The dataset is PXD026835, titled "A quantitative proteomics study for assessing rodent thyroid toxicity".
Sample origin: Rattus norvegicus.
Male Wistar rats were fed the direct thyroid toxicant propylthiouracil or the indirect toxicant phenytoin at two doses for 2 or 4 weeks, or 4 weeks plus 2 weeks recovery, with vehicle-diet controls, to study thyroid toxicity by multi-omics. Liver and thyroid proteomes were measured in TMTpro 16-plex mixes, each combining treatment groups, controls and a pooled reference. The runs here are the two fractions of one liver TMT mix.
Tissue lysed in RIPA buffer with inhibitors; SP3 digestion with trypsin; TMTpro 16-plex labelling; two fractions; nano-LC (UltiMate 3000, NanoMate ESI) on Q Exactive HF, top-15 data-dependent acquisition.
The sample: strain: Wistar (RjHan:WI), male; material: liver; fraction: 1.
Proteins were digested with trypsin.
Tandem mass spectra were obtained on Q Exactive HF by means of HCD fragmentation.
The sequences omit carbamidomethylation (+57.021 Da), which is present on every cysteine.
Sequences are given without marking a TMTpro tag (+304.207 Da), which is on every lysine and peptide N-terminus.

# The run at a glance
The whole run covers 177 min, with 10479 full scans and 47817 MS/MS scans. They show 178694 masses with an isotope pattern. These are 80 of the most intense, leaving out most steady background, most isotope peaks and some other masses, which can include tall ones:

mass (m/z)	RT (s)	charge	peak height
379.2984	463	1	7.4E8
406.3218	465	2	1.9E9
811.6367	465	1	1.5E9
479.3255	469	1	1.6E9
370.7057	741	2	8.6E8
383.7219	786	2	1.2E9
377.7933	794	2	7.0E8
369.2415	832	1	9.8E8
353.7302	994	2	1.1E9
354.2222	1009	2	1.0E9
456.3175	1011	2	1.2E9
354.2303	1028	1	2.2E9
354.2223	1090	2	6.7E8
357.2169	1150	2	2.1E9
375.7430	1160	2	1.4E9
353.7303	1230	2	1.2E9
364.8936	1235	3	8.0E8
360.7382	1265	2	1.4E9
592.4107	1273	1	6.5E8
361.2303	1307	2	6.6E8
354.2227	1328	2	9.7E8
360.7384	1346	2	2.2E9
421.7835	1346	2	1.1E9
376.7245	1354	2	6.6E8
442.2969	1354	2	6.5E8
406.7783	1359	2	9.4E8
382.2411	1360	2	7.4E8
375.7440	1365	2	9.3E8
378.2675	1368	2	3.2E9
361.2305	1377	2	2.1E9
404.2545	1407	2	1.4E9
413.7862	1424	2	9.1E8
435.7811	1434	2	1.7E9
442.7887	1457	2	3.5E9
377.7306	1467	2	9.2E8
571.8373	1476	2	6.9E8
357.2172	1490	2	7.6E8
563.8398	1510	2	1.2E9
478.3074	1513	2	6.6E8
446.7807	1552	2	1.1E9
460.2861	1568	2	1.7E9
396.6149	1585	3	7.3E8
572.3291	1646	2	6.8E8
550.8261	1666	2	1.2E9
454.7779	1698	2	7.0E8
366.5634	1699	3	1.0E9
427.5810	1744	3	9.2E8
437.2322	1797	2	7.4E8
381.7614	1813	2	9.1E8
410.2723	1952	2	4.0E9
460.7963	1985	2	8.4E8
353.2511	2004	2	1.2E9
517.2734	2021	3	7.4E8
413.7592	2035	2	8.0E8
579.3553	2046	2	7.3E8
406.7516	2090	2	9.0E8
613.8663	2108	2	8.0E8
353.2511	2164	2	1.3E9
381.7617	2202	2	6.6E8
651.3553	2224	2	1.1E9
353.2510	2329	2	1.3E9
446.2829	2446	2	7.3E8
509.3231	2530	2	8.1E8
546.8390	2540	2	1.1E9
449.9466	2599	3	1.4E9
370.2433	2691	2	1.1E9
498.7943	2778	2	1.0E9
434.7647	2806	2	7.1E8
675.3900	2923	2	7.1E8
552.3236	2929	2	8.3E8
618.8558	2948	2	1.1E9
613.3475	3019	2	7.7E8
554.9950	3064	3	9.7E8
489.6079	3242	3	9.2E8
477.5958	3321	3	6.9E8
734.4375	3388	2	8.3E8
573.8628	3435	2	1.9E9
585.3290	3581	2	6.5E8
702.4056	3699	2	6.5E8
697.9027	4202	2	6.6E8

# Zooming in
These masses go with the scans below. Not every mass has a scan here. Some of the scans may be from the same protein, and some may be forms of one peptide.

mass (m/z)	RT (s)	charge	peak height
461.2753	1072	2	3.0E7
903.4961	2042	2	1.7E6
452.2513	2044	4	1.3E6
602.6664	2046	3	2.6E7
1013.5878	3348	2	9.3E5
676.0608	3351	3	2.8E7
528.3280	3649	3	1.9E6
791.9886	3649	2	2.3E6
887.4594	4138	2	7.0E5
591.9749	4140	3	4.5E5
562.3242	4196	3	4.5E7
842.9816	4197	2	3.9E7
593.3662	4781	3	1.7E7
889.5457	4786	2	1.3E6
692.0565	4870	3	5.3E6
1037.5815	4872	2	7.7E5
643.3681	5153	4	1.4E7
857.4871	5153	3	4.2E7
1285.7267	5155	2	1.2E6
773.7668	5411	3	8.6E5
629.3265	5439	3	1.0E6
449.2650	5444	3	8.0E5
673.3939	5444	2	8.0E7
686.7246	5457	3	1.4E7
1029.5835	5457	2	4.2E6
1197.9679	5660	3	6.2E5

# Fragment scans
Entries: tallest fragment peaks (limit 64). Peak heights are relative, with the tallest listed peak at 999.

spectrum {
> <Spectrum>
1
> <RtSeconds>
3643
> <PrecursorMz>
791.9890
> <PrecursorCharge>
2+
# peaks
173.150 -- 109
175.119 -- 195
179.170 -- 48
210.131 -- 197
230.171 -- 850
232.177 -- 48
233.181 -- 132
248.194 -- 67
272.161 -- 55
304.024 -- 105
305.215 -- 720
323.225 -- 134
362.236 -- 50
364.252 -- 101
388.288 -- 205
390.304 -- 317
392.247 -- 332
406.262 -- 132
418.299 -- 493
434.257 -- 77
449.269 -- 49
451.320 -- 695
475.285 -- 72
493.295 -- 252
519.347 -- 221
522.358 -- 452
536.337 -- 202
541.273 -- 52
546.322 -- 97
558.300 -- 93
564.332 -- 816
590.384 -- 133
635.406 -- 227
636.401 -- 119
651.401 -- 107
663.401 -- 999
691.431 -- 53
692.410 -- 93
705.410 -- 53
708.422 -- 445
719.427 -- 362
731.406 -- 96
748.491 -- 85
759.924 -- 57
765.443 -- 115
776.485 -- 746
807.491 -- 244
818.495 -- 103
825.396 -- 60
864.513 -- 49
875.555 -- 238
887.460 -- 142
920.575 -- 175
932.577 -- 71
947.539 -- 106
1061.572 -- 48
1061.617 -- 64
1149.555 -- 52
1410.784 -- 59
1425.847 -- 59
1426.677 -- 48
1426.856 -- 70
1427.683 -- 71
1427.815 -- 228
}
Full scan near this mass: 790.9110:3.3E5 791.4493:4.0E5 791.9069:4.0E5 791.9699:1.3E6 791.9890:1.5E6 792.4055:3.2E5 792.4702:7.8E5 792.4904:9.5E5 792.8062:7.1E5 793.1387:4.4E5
What each peak is: y1 +K = 451.320, y2 +A = 522.358, y3 +E = 651.401, y4 +G = 708.422, y5 +V = 807.491, y6 +L = 920.575, b1 +S = 392.247, b2 +T = 493.295, b3 +A = 564.332, b4 +V = 663.401, b5 +L = 776.485, b6 +V = 875.555, b7 +G = 932.577, b8 +E = 1061.617, b2-H2O = 475.285, b3-H2O = 546.322, a1 = 364.252, a3 = 536.337, a4 = 635.406, a5 = 748.491, internal TAV = 272.161, cleaved tag = 305.215
Likeliest peptide: STAVLVGEAK (99%)
Protein: Methylmalonate-semialdehyde/malonate-semialdehyde dehydrogenase [acylating], mitochondrial (Aldh6a1, Q02253)

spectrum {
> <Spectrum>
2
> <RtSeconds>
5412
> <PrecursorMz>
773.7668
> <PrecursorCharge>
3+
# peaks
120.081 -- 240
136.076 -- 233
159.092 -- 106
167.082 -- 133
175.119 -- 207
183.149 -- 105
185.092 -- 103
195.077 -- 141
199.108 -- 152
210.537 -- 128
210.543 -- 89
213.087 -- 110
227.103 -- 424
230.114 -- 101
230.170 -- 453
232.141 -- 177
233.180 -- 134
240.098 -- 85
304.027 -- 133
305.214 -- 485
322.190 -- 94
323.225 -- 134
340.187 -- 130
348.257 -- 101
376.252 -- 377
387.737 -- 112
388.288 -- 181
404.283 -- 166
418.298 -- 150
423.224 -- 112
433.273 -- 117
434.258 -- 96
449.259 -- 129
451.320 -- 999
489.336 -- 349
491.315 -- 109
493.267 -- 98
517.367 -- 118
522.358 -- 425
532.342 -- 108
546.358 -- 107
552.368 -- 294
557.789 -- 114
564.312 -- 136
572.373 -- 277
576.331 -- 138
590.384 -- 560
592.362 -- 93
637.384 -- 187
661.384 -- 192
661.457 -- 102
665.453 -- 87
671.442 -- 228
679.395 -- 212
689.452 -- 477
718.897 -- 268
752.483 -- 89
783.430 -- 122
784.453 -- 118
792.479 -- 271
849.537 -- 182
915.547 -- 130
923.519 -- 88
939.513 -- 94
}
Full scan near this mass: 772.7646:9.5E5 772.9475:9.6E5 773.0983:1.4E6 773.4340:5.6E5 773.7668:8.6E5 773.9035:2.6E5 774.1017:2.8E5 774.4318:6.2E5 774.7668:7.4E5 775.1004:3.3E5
What each peak is: y1 +K = 451.320, y2 +T = 552.368, y3 +I = 665.453, y4 +S = 752.483, y5 +P = 849.537, b2 +SV = 491.315, b3 +T = 592.362, b4 +S = 679.395, b5 +L = 792.479, b6 +M(+15.99) = 939.513, b4-H2O = 661.384, cleaved tag = 305.214
Likeliest peptide: SVTSLM(+15.99)LGETMPSITK (70%); or SVTSLMLGETM(+15.99)PSITK (30%)
Too few site-determining ions to place the modification firmly.
Protein: Methylmalonate-semialdehyde/malonate-semialdehyde dehydrogenase [acylating], mitochondrial (Aldh6a1, Q02253)

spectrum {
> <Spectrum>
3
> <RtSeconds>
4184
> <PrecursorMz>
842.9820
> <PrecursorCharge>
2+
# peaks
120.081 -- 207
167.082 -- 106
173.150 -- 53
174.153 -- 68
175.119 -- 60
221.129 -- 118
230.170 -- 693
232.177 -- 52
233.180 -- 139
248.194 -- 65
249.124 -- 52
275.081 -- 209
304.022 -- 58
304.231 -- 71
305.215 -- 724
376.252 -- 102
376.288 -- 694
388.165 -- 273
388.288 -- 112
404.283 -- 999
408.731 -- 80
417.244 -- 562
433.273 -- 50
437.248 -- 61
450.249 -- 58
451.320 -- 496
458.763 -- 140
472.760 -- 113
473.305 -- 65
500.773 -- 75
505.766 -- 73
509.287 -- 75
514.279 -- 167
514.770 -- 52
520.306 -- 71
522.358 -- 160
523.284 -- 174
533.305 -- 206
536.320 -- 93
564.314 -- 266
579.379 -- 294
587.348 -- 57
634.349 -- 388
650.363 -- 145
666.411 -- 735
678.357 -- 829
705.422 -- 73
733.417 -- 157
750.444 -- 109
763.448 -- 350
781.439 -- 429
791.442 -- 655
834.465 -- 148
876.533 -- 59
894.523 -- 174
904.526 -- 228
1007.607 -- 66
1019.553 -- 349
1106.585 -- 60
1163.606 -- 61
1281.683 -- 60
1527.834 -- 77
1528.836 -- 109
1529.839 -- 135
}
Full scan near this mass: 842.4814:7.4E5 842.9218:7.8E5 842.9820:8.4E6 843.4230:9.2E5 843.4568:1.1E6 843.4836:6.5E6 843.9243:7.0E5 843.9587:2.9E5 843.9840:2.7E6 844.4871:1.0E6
What each peak is: y1 +K = 451.320, y2 +A = 522.358, y3 +G = 579.379, y4 +S = 666.411, y5 +D = 781.439, y6 +I = 894.523, y7 +L = 1007.607, y9 +CN = 1281.683, b1 +V = 404.283, b2 +C = 564.314, b3 +N = 678.357, b4 +L = 791.442, b5 +I = 904.526, b6 +D = 1019.553, b7 +S = 1106.585, b8 +G = 1163.606, a1 = 376.288, a2 = 536.320, a3 = 650.363, a4 = 763.448, a5 = 876.533, precursor-NH3++ = 834.465, internal CN = 275.081, internal CNL = 388.165, cleaved tag = 305.215
Likeliest peptide: VCNLIDSGAK (99%)
Protein: Methylmalonate-semialdehyde/malonate-semialdehyde dehydrogenase [acylating], mitochondrial (Aldh6a1, Q02253)

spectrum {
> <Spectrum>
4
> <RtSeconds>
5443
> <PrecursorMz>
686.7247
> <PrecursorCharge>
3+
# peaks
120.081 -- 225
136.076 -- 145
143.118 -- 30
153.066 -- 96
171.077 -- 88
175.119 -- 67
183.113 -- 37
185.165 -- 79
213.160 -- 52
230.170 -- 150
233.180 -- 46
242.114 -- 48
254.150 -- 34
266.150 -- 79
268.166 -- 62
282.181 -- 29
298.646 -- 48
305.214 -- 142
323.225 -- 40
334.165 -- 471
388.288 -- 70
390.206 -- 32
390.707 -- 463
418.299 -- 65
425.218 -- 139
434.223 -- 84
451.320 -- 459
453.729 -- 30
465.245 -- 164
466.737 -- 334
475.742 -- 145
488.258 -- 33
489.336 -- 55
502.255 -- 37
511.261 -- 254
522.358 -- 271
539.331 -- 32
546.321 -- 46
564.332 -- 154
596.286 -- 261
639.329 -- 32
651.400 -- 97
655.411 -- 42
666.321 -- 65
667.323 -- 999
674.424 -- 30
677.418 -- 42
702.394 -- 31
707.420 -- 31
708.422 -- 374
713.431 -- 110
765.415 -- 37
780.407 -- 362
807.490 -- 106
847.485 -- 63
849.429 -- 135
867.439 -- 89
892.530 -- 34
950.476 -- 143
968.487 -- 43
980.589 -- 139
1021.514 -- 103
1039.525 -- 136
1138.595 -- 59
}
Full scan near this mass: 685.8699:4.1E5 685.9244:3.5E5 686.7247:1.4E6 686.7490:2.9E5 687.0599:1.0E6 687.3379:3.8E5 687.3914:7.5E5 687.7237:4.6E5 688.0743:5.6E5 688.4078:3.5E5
Compared with scan 1, this peptide measures about 475.19 Da heavier. Recurring here: that scan's y1, y2, y3, y4 and y5. Moved by the same mass: that scan's b1 to 867.439 (b5 here), b2 to 968.487 (b6 here), b3 to 1039.525 (b7 here), b4 to 1138.595 (b8 here).
What each peak is: y1 +K = 451.320, y2 +A = 522.358, y3 +E = 651.400, y4 +G = 708.422, y5 +V = 807.490, b1 +C = 465.245, b2 +M = 596.286, b3 +A = 667.323, b4 +L = 780.407, b5 +S = 867.439, b6 +T = 968.487, b7 +A = 1039.525, b8 +V = 1138.595, b5-H2O = 849.429, b6-H2O = 950.476, b7-H2O = 1021.514, a3 = 639.329, internal VL-CO = 185.165, internal VL = 213.160, cleaved tag = 305.214
Likeliest peptide: CMALSTAVLVGEAK (99%)
Protein: Methylmalonate-semialdehyde/malonate-semialdehyde dehydrogenase [acylating], mitochondrial (Aldh6a1, Q02253)

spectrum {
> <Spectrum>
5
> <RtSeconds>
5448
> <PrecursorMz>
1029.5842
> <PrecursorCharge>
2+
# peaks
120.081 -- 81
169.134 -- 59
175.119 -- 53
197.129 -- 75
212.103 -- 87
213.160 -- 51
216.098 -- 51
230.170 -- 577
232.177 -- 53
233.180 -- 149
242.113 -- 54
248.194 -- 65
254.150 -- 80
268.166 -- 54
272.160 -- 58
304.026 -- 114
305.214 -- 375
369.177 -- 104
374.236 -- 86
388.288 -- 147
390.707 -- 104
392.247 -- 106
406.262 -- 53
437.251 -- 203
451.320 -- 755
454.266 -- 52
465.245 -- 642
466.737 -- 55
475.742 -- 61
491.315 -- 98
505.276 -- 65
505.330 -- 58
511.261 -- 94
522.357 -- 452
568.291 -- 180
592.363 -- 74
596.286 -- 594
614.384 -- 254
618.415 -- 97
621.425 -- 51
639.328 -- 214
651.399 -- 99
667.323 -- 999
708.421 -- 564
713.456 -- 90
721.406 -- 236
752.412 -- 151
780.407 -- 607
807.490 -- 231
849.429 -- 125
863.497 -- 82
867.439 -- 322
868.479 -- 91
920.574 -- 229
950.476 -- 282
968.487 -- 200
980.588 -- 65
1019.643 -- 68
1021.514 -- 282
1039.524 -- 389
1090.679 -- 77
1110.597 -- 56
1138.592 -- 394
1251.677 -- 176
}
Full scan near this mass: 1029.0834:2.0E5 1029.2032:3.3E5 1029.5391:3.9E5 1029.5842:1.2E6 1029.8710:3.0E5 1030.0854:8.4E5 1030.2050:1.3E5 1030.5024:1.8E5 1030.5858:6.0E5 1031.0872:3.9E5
Same neutral mass as scan 4, in a different charge state and at about the same time. Recurring here: scan 4's b6, b7, b8, y1, y2, y3, y4 and y5.
What each peak is: y1 +K = 451.320, y2 +A = 522.357, y3 +E = 651.399, y4 +G = 708.421, y5 +V = 807.490, y6 +L = 920.574, y7 +V = 1019.643, y8 +A = 1090.679, b1 +C = 465.245, b2 +M = 596.286, b3 +A = 667.323, b4 +L = 780.407, b5 +S = 867.439, b6 +T = 968.487, b7 +A = 1039.524, b8 +V = 1138.592, b9 +L = 1251.677, y2-NH3 = 505.330, b5-H2O = 849.429, b6-H2O = 950.476, b7-H2O = 1021.514, a1 = 437.251, a2 = 568.291, a3 = 639.328, a4 = 752.412, a8 = 1110.597, internal VL = 213.160, internal ALS-H2O = 254.150, internal ALS = 272.160, cleaved tag = 305.214
Likeliest peptide: CMALSTAVLVGEAK (99%)
Protein: Methylmalonate-semialdehyde/malonate-semialdehyde dehydrogenase [acylating], mitochondrial (Aldh6a1, Q02253)

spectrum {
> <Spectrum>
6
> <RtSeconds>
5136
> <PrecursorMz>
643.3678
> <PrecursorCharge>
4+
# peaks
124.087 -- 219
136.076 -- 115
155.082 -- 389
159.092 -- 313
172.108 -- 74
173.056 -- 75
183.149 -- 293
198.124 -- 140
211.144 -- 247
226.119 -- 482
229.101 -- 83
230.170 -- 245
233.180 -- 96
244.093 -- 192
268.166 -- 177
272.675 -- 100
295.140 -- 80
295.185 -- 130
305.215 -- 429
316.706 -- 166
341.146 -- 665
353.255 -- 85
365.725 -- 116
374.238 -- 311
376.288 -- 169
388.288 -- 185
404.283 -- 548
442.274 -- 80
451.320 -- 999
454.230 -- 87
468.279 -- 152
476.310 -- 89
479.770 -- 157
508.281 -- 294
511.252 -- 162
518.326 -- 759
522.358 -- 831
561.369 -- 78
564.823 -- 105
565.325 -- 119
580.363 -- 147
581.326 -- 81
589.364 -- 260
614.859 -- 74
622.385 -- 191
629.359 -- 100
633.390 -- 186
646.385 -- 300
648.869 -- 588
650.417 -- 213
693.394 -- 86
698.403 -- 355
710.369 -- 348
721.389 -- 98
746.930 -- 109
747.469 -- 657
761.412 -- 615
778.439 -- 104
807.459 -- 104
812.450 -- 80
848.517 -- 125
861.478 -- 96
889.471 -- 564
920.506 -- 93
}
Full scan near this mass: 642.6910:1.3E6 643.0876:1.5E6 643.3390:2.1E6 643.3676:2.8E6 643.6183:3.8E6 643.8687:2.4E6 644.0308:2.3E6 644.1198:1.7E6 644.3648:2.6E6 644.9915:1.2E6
What each peak is: y1 +K = 451.320, y2 +A = 522.358, y3 +Q = 650.417, y4 +P = 747.469, y4++ = 374.238, y5 +T = 848.517, b1 +V = 404.283, b2 +N = 518.326, b3 +A = 589.364, b4 +G = 646.385, b5 +D = 761.412, b6 +Q = 889.471, y3-NH3 = 633.390, y4-NH3++ = 365.725, b4-NH3 = 629.359, a1 = 376.288, a3 = 561.369, a6 = 861.478, internal PG = 155.082, internal GD = 173.056, internal PL-CO = 183.149, internal QP-CO = 198.124, internal PL = 211.144, internal QP = 226.119, internal DQ = 244.093, internal LGP = 268.166, internal DQP = 341.146, internal PGADL = 454.230, internal PGADLG = 511.252, cleaved tag = 305.215
Likeliest peptide: VNAGDQPGADLGPLITPQAK (99%)
Protein: Methylmalonate-semialdehyde/malonate-semialdehyde dehydrogenase [acylating], mitochondrial (Aldh6a1, Q02253)

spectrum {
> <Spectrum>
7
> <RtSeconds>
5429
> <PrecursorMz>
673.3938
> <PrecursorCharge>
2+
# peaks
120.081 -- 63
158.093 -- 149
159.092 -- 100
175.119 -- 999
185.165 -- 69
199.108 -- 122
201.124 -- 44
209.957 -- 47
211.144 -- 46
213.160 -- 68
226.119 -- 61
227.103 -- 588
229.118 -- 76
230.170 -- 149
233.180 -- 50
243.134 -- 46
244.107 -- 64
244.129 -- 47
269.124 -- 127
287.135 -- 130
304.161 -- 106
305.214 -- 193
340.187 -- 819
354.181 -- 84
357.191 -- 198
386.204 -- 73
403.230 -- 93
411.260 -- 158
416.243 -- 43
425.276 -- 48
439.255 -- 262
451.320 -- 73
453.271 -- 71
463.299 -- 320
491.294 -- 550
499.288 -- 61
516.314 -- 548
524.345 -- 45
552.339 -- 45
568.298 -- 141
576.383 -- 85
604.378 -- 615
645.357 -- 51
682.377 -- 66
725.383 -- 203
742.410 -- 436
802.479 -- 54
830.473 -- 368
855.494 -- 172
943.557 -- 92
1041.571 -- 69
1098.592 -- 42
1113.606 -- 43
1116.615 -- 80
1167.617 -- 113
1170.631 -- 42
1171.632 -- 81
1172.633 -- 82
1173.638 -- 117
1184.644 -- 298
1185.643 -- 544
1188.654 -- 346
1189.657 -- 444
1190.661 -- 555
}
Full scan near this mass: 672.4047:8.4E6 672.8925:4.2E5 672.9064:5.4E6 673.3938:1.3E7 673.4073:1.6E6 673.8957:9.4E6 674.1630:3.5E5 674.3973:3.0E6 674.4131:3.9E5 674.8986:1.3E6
What each peak is: y1 +R = 175.119, y2 +E = 304.161, y3 +V = 403.230, y4 +L = 516.314, y5 +E = 645.357, y6 +P = 742.410, y7 +L = 855.494, b1 +W = 491.294, b2 +L = 604.378, b4 +PE = 830.473, b5 +L = 943.557, y1-NH3 = 158.093, y2-NH3 = 287.135, y3-NH3 = 386.204, y4-NH3 = 499.288, y6-NH3 = 725.383, a1 = 463.299, a2 = 576.383, a4 = 802.479, internal LV-CO = 185.165, internal PE-CO = 199.108, internal VE-CO = 201.124, internal LP = 211.144, internal LV = 213.160, internal PE = 227.103, internal VE = 229.118, internal EL = 243.134, internal LPE = 340.187, internal PELV = 439.255, internal LPEL = 453.271, internal PELVE = 568.298, imm. W = 159.092, cleaved tag = 305.214
Likeliest peptide: WLPELVER (99%)
Protein: Methylmalonate-semialdehyde/malonate-semialdehyde dehydrogenase [acylating], mitochondrial (Aldh6a1, Q02253)

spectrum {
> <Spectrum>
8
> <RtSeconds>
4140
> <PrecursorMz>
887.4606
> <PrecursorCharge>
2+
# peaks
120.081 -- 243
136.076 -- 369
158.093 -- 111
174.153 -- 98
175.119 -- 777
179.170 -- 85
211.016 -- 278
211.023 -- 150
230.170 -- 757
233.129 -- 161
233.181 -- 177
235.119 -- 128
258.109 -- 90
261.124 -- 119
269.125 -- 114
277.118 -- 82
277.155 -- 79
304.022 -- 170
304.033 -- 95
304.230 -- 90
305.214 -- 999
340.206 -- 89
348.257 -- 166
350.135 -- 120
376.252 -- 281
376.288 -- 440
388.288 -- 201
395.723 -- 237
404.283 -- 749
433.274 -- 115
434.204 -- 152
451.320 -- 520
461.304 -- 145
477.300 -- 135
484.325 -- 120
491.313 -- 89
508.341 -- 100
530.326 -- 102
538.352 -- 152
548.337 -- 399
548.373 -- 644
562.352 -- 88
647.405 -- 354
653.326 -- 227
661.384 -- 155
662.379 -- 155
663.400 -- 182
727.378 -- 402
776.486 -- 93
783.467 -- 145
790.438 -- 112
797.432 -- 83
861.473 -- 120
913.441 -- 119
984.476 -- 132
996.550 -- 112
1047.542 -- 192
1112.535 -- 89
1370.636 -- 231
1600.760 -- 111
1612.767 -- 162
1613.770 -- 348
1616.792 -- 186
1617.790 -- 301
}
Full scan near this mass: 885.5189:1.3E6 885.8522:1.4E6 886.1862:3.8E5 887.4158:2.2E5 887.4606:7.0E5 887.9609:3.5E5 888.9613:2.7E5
What each peak is: y1 +R = 175.119, y5 = 727.378, y7 +GE = 913.441, y8 +A = 984.476, y9 +Q = 1112.535, y12 +GSN = 1370.636, b1 +V = 404.283, b2 +G = 461.304, b3 +S = 548.337, b4 +N = 662.379, b5 +Q = 790.438, b6 +A = 861.473, b8 +GE = 1047.542, y1-NH3 = 158.093, y3-NH3 = 434.204, b3-H2O = 530.326, a1 = 376.288, internal AGE = 258.109, internal GEY = 350.135, imm. F = 120.081, imm. Y = 136.076, cleaved tag = 305.214
Likeliest peptide: VGSNQAGEYIFER (99%)
Protein: Methylmalonate-semialdehyde/malonate-semialdehyde dehydrogenase [acylating], mitochondrial (Aldh6a1, Q02253)

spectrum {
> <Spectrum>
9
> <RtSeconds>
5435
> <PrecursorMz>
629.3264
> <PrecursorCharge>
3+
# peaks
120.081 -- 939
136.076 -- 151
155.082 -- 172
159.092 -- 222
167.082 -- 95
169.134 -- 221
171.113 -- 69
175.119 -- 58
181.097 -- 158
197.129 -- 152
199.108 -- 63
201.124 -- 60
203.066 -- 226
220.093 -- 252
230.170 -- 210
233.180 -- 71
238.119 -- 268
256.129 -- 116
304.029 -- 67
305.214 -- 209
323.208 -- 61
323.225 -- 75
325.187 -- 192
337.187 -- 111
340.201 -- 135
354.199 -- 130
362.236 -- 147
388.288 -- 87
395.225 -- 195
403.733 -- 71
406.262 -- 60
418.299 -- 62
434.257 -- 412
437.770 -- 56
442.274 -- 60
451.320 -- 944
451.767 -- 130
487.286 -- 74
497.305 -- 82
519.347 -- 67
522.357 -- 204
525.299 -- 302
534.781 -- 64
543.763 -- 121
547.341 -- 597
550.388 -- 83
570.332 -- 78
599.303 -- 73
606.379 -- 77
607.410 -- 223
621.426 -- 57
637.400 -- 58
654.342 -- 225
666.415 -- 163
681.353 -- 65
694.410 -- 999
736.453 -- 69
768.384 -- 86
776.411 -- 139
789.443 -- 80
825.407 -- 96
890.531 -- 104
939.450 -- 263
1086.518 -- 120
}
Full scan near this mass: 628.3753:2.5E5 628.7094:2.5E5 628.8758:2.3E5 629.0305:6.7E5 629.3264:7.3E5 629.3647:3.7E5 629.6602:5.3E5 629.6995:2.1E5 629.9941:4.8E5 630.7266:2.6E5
What each peak is: y2 +SN = 220.093, b1 +G = 362.236, b2 +Y = 525.299, b3 +E = 654.342, b4 +N = 768.384, b5 +G = 825.407, b6 +N = 939.450, b7 +F = 1086.518, y2-NH3 = 203.066, a2 = 497.305, internal GPT-H2O = 238.119, internal GPT = 256.129, imm. F = 120.081, imm. Y = 136.076, cleaved tag = 305.214
Likeliest peptide: GYENGNFVGPTIISN (99%)
Protein: Methylmalonate-semialdehyde/malonate-semialdehyde dehydrogenase [acylating], mitochondrial (Aldh6a1, Q02253)

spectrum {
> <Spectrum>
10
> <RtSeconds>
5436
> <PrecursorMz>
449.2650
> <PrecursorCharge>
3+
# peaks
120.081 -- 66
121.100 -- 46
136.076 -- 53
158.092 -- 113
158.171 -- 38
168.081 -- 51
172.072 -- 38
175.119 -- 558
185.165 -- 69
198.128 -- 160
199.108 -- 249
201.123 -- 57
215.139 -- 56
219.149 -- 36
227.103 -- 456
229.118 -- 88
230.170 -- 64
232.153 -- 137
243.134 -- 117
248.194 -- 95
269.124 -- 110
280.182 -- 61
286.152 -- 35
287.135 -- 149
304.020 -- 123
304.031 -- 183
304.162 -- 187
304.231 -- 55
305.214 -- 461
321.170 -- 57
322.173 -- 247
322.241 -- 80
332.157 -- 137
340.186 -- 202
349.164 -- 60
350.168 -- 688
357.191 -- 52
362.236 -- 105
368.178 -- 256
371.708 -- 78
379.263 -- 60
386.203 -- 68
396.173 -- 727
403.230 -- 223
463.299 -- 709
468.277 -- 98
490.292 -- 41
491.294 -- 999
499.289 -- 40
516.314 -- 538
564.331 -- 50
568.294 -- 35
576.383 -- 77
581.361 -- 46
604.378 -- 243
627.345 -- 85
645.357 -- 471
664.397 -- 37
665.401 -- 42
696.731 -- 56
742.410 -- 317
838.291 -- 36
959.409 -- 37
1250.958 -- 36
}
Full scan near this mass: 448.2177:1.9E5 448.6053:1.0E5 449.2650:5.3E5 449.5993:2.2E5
The same neutral mass as scan 7, at another charge and at about the same time. Recurring here: scan 7's b1, b2, y1, y2, y3, y4, y5 and y6.
What each peak is: y1 +R = 175.119, y2 +E = 304.162, y3 +V = 403.230, y4 +L = 516.314, y5 +E = 645.357, y6 +P = 742.410, y6++ = 371.708, b1 +W = 491.294, b2 +L = 604.378, y1-NH3 = 158.092, y2-H2O = 286.152, y2-NH3 = 287.135, y3-NH3 = 386.203, y4-NH3 = 499.289, y5-H2O = 627.345, a1 = 463.299, a2 = 576.383, internal PE-CO = 199.108, internal VE-CO = 201.123, internal EL-CO = 215.139, internal PE = 227.103, internal VE = 229.118, internal EL = 243.134, internal LPE = 340.186, internal PELVE = 568.294, cleaved tag = 305.214
Likeliest peptide: WLPELVER (99%)
Protein: Methylmalonate-semialdehyde/malonate-semialdehyde dehydrogenase [acylating], mitochondrial (Aldh6a1, Q02253)

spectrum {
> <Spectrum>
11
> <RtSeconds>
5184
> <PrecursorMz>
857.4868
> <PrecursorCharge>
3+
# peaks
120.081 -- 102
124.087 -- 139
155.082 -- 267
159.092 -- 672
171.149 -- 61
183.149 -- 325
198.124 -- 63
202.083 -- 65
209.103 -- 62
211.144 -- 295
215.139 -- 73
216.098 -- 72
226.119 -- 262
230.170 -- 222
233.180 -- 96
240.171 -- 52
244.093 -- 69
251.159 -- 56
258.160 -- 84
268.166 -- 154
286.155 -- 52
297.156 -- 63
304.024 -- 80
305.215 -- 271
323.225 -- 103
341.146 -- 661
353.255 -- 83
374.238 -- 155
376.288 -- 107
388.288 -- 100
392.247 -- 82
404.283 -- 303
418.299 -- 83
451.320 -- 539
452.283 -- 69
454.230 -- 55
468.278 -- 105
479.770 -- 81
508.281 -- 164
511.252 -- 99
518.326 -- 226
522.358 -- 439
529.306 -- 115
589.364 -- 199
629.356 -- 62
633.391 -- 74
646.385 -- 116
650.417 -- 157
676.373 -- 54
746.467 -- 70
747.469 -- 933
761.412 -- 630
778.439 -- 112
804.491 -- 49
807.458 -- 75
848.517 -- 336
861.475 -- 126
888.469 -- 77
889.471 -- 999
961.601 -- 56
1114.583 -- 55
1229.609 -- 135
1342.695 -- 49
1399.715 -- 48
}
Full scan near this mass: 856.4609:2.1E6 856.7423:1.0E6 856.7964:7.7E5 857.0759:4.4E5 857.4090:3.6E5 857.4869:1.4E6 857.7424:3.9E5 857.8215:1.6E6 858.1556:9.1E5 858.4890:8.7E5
The same neutral mass as scan 6, at another charge. Recurring here: scan 6's b5, b6, y1, y2, y3, y4, y4++ and y5.
What each peak is: y1 +K = 451.320, y2 +A = 522.358, y3 +Q = 650.417, y4 +P = 747.469, y4++ = 374.238, y5 +T = 848.517, y6 +I = 961.601, b1 +V = 404.283, b2 +N = 518.326, b3 +A = 589.364, b4 +G = 646.385, b5 +D = 761.412, b6 +Q = 889.471, b9 +PGA = 1114.583, b10 +D = 1229.609, b11 +L = 1342.695, b12 +G = 1399.715, y3-NH3 = 633.391, b4-NH3 = 629.356, a1 = 376.288, a6 = 861.475, internal PG = 155.082, internal PL-CO = 183.149, internal QP-CO = 198.124, internal PL = 211.144, internal IT = 215.139, internal DQ-CO = 216.098, internal QP = 226.119, internal DQ = 244.093, internal LGP = 268.166, internal PQA = 297.156, internal DQP = 341.146, internal PGADL = 454.230, internal PGADLG = 511.252, cleaved tag = 305.215
Likeliest peptide: VNAGDQPGADLGPLITPQAK (99%)
Protein: Methylmalonate-semialdehyde/malonate-semialdehyde dehydrogenase [acylating], mitochondrial (Aldh6a1, Q02253)

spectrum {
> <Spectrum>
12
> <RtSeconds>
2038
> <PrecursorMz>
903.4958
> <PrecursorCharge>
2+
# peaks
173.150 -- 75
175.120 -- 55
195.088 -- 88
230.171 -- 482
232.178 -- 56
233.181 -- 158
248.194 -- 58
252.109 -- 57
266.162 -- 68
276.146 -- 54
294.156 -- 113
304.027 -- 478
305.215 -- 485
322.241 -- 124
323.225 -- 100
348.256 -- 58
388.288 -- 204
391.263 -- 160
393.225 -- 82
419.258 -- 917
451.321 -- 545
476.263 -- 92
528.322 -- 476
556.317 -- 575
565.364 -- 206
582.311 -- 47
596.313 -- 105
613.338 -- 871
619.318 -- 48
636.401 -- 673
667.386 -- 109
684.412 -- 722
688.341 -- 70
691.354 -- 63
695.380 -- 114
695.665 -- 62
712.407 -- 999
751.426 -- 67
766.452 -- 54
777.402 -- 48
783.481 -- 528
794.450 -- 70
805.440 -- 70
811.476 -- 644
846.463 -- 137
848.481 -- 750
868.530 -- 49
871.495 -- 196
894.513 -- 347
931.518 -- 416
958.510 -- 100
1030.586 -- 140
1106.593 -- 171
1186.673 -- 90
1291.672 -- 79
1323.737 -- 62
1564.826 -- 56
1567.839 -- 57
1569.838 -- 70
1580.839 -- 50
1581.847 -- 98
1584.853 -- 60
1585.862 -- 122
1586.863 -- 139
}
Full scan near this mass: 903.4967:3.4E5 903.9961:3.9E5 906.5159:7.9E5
What each peak is: y1 +K = 451.321, y2 +N = 565.364, y3 +A = 636.401, y4 +D = 751.426, y5 +P = 848.481, b1 +N = 419.258, b2 +H = 556.317, b3 +G = 613.338, b4 +V = 712.407, b5 +V = 811.476, b6 +M(+15.99) = 958.510, y6-CH4SO = 931.518, y7-CH4SO = 1030.586, y9-CH4SO = 1186.673, y10-CH4SO = 1323.737, b3-NH3 = 596.313, b4-NH3 = 695.380, b5-NH3 = 794.450, b6-CH4SO = 894.513, b8-CH4SO = 1106.593, b10-CH4SO = 1291.672, a1 = 391.263, a2 = 528.322, a4 = 684.412, a5 = 783.481, precursor-CH4SO++ = 871.495, internal HG = 195.088, internal HGV = 294.156, internal HGVV = 393.225, cleaved tag = 305.215
Likeliest peptide: NHGVVM(+15.99)PDANK (99%)
Protein: Methylmalonate-semialdehyde/malonate-semialdehyde dehydrogenase [acylating], mitochondrial (Aldh6a1, Q02253)

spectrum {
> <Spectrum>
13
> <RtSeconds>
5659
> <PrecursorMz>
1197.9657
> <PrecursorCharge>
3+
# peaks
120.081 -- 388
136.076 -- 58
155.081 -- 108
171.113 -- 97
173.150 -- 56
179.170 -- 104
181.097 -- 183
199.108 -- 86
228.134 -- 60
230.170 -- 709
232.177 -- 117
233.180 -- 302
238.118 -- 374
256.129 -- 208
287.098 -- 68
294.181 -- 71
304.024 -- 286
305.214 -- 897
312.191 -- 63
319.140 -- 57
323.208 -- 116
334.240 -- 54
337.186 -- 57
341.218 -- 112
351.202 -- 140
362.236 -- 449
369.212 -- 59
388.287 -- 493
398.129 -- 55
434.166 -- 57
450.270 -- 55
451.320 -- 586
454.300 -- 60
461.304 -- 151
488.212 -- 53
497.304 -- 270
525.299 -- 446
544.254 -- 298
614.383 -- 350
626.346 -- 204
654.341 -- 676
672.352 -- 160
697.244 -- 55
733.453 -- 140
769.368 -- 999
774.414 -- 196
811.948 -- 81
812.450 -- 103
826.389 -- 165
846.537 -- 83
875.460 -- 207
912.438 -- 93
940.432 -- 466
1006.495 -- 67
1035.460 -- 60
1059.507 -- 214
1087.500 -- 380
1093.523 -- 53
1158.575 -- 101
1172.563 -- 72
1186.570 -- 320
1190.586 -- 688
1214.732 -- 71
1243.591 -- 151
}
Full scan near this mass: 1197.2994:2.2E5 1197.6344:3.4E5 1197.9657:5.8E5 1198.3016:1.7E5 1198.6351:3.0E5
What each peak is: y1 +K = 451.320, y2 +Y = 614.383, y3 +C = 774.414, y4 +T = 875.460, y5 +M = 1006.495, y6 +S = 1093.523, y7 +P = 1190.586, y8++ +K = 811.948, b1 +G = 362.236, b2 +Y = 525.299, b3 +E = 654.341, b4 +N(+0.98) = 769.368, b5 +G = 826.389, b6 +N = 940.432, b7 +F = 1087.500, b8 +V = 1186.570, b9 +G = 1243.591, a1 = 334.240, a2 = 497.304, a3 = 626.346, a6 = 912.438, a7 = 1059.507, a8 = 1158.575, internal GP = 155.081, internal PT-CO = 171.113, internal PT-H2O = 181.097, internal PT = 199.108, internal GPT-H2O = 238.118, internal GPT = 256.129, internal N(+0.98)GN = 287.098, internal PTI-H2O = 294.181, internal PTI = 312.191, internal GNF = 319.140, internal GPTI = 369.212, internal N(+0.98)GNF = 434.166, internal SNVK = 733.453, imm. F = 120.081, imm. Y = 136.076, cleaved tag = 305.214, y8++ isotope = 812.450
Likeliest peptide: GYEN(+0.98)GNFVGPTIISNVKPSMTCYK picked at isotope +2 (90%)
Protein: Methylmalonate-semialdehyde/malonate-semialdehyde dehydrogenase [acylating], mitochondrial (Aldh6a1, Q02253)

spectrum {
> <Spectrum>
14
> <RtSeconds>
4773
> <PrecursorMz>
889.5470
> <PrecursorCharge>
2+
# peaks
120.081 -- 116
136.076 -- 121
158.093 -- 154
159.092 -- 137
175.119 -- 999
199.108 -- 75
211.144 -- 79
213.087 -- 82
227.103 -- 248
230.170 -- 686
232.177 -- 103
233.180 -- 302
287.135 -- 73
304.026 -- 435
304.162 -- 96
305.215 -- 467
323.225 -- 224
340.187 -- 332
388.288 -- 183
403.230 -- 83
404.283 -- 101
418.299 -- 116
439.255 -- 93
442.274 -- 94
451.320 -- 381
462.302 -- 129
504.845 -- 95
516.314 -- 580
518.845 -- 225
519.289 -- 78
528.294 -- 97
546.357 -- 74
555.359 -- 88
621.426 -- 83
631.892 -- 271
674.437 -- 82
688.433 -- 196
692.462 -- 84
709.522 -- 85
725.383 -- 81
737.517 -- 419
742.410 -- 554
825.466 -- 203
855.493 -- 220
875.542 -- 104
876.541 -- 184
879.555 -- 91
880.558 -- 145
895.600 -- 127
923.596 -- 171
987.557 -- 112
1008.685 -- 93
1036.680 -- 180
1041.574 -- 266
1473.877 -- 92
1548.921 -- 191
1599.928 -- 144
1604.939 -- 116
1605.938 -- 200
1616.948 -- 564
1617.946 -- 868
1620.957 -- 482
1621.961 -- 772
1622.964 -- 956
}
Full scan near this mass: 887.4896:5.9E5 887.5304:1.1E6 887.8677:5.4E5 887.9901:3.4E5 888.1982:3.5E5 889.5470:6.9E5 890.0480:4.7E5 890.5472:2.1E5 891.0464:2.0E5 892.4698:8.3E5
Relative to scan 10, this peptide measures about 432.31 Da heavier. Recurring here: scan 10's y1, y2, y3, y4 and y6. Moved by the same mass: that scan's b1 to 923.596 (b2 here), b2 to 1036.680 (b3 here).
What each peak is: y1 +R = 175.119, y2 +E = 304.162, y3 +V = 403.230, y4 +L = 516.314, y6 +PE = 742.410, y7 +L = 855.493, y8 +W = 1041.574, b1 +K = 737.517, b2 +W = 923.596, b3 +L = 1036.680, b5++ +PE = 631.892, b6++ +L = 688.433, y1-NH3 = 158.093, y2-NH3 = 287.135, y6-NH3 = 725.383, a1 = 709.522, a2 = 895.600, a3 = 1008.685, internal LPE = 340.187, internal PELV = 439.255, imm. W = 159.092, cleaved tag = 305.215
Likeliest peptide: KWLPELVER (99%)
Protein: Methylmalonate-semialdehyde/malonate-semialdehyde dehydrogenase [acylating], mitochondrial (Aldh6a1, Q02253)

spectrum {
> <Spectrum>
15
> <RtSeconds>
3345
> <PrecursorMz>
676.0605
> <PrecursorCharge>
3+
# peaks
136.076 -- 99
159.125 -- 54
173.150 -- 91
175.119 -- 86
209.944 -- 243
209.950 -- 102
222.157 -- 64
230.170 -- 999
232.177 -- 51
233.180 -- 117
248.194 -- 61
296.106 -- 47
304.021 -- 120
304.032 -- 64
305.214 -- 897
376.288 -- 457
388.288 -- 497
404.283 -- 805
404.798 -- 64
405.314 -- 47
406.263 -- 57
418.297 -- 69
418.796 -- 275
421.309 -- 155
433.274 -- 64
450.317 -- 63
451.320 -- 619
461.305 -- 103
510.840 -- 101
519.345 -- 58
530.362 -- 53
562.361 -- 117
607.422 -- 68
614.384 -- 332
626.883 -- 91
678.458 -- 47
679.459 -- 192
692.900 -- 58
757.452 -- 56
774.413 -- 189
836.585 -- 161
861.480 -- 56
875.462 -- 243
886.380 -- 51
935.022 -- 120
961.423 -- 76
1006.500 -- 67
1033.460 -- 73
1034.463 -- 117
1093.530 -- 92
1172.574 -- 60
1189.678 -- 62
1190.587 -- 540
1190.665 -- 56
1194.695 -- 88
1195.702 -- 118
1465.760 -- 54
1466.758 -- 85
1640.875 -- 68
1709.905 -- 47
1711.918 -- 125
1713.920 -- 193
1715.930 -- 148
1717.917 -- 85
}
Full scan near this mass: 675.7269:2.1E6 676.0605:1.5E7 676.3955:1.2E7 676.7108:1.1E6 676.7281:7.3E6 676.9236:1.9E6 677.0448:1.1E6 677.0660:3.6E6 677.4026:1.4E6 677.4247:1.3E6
What each peak is: y1 +K = 451.320, y2 +Y = 614.384, y3 +C = 774.413, y4 +T = 875.462, y5 +M = 1006.500, y6 +S = 1093.530, y7 +P = 1190.587, b1 +V = 404.283, b2 +K = 836.585, b2++ = 418.796, b4++ +PS = 510.840, b6++ +MT = 626.883, y7-H2O = 1172.574, a1 = 376.288, imm. Y = 136.076, cleaved tag = 305.214
Likeliest peptide: VKPSMTCYK (99%)
Protein: Methylmalonate-semialdehyde/malonate-semialdehyde dehydrogenase [acylating], mitochondrial (Aldh6a1, Q02253)

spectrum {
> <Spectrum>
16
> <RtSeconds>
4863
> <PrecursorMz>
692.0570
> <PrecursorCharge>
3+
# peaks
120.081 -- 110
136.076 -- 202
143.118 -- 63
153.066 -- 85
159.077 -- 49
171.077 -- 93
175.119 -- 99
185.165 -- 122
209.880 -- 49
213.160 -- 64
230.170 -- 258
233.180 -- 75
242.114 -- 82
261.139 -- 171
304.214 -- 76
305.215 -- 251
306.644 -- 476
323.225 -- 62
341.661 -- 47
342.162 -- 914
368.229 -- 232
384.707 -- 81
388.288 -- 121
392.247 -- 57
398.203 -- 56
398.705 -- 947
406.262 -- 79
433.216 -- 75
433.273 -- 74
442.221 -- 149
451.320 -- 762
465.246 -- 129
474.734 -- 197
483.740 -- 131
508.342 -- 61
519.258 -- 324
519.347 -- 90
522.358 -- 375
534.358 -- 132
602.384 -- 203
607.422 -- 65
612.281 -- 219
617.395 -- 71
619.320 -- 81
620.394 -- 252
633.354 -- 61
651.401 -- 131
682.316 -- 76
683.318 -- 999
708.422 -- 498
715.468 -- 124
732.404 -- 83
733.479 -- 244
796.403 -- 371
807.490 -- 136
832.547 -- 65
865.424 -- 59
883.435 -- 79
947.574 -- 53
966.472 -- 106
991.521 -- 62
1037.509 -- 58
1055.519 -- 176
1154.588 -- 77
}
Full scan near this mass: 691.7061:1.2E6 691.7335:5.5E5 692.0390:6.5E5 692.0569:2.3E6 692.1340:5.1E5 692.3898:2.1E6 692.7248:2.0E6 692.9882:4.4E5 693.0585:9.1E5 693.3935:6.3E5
Compared with scan 5, this peptide measures about 16.00 Da heavier. The peaks in common include scan 5's b1, y1, y2, y3, y4 and y5. Moved by the same mass: that scan's b2 to 612.281, b3 to 683.318, b4 to 796.403, b5 to 883.435, b7 to 1055.519.
What each peak is: y1 +K = 451.320, y2 +A = 522.358, y3 +E = 651.401, y4 +G = 708.422, y5 +V = 807.490, b1 +C = 465.246, b2 +M(+15.99) = 612.281, b3 +A = 683.318, b4 +L = 796.403, b5 +S = 883.435, b7 +TA = 1055.519, b8 +V = 1154.588, b3-CH4SO = 619.320, b4-CH4SO = 732.404, b5-H2O = 865.424, b6-H2O = 966.472, b7-CH4SO = 991.521, b7-H2O = 1037.509, cleaved tag = 305.215
Likeliest peptide: CM(+15.99)ALSTAVLVGEAK (99%)
Protein: Methylmalonate-semialdehyde/malonate-semialdehyde dehydrogenase [acylating], mitochondrial (Aldh6a1, Q02253)

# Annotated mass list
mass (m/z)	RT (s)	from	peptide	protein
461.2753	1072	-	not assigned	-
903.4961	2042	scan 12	NHGVVM(+15.99)PDANK	Aldh6a1
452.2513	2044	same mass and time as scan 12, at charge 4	NHGVVM(+15.99)PDANK	Aldh6a1
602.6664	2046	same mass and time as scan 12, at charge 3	NHGVVM(+15.99)PDANK	Aldh6a1
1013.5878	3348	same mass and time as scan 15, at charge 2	VKPSMTCYK	Aldh6a1
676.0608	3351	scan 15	VKPSMTCYK	Aldh6a1
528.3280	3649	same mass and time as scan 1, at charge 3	STAVLVGEAK	Aldh6a1
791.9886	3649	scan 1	STAVLVGEAK	Aldh6a1
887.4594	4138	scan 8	VGSNQAGEYIFER	Aldh6a1
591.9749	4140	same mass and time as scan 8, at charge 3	VGSNQAGEYIFER	Aldh6a1
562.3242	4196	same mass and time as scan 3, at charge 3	VCNLIDSGAK	Aldh6a1
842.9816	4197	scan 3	VCNLIDSGAK	Aldh6a1
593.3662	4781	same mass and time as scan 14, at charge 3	KWLPELVER	Aldh6a1
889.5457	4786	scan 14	KWLPELVER	Aldh6a1
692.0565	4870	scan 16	CM(+15.99)ALSTAVLVGEAK	Aldh6a1
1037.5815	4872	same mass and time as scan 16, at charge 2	CM(+15.99)ALSTAVLVGEAK	Aldh6a1
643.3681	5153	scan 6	VNAGDQPGADLGPLITPQAK	Aldh6a1
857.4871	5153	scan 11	VNAGDQPGADLGPLITPQAK	Aldh6a1
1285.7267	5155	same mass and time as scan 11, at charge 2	VNAGDQPGADLGPLITPQAK	Aldh6a1
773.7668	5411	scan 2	SVTSLM(+15.99)LGETMPSITK (site uncertain)	Aldh6a1
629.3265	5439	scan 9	GYENGNFVGPTIISN	Aldh6a1
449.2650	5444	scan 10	WLPELVER	Aldh6a1
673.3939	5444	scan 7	WLPELVER	Aldh6a1
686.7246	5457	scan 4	CMALSTAVLVGEAK	Aldh6a1
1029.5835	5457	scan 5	CMALSTAVLVGEAK	Aldh6a1
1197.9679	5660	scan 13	GYEN(+0.98)GNFVGPTIISNVKPSMTCYK picked at isotope +2	Aldh6a1

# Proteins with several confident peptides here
- Scans 1, 2, 3, 4, 5, 6, 7, 8, 9, 10, 11, 12, 13, 14, 15 and 16: 12 peptides of Methylmalonate-semialdehyde/malonate-semialdehyde dehydrogenase [acylating], mitochondrial (Aldh6a1, Q02253). These scans cover residues 150-165, 260-272, 288-298, 317-339, 345-364, 367-376 and 392-415 of its 535 residues.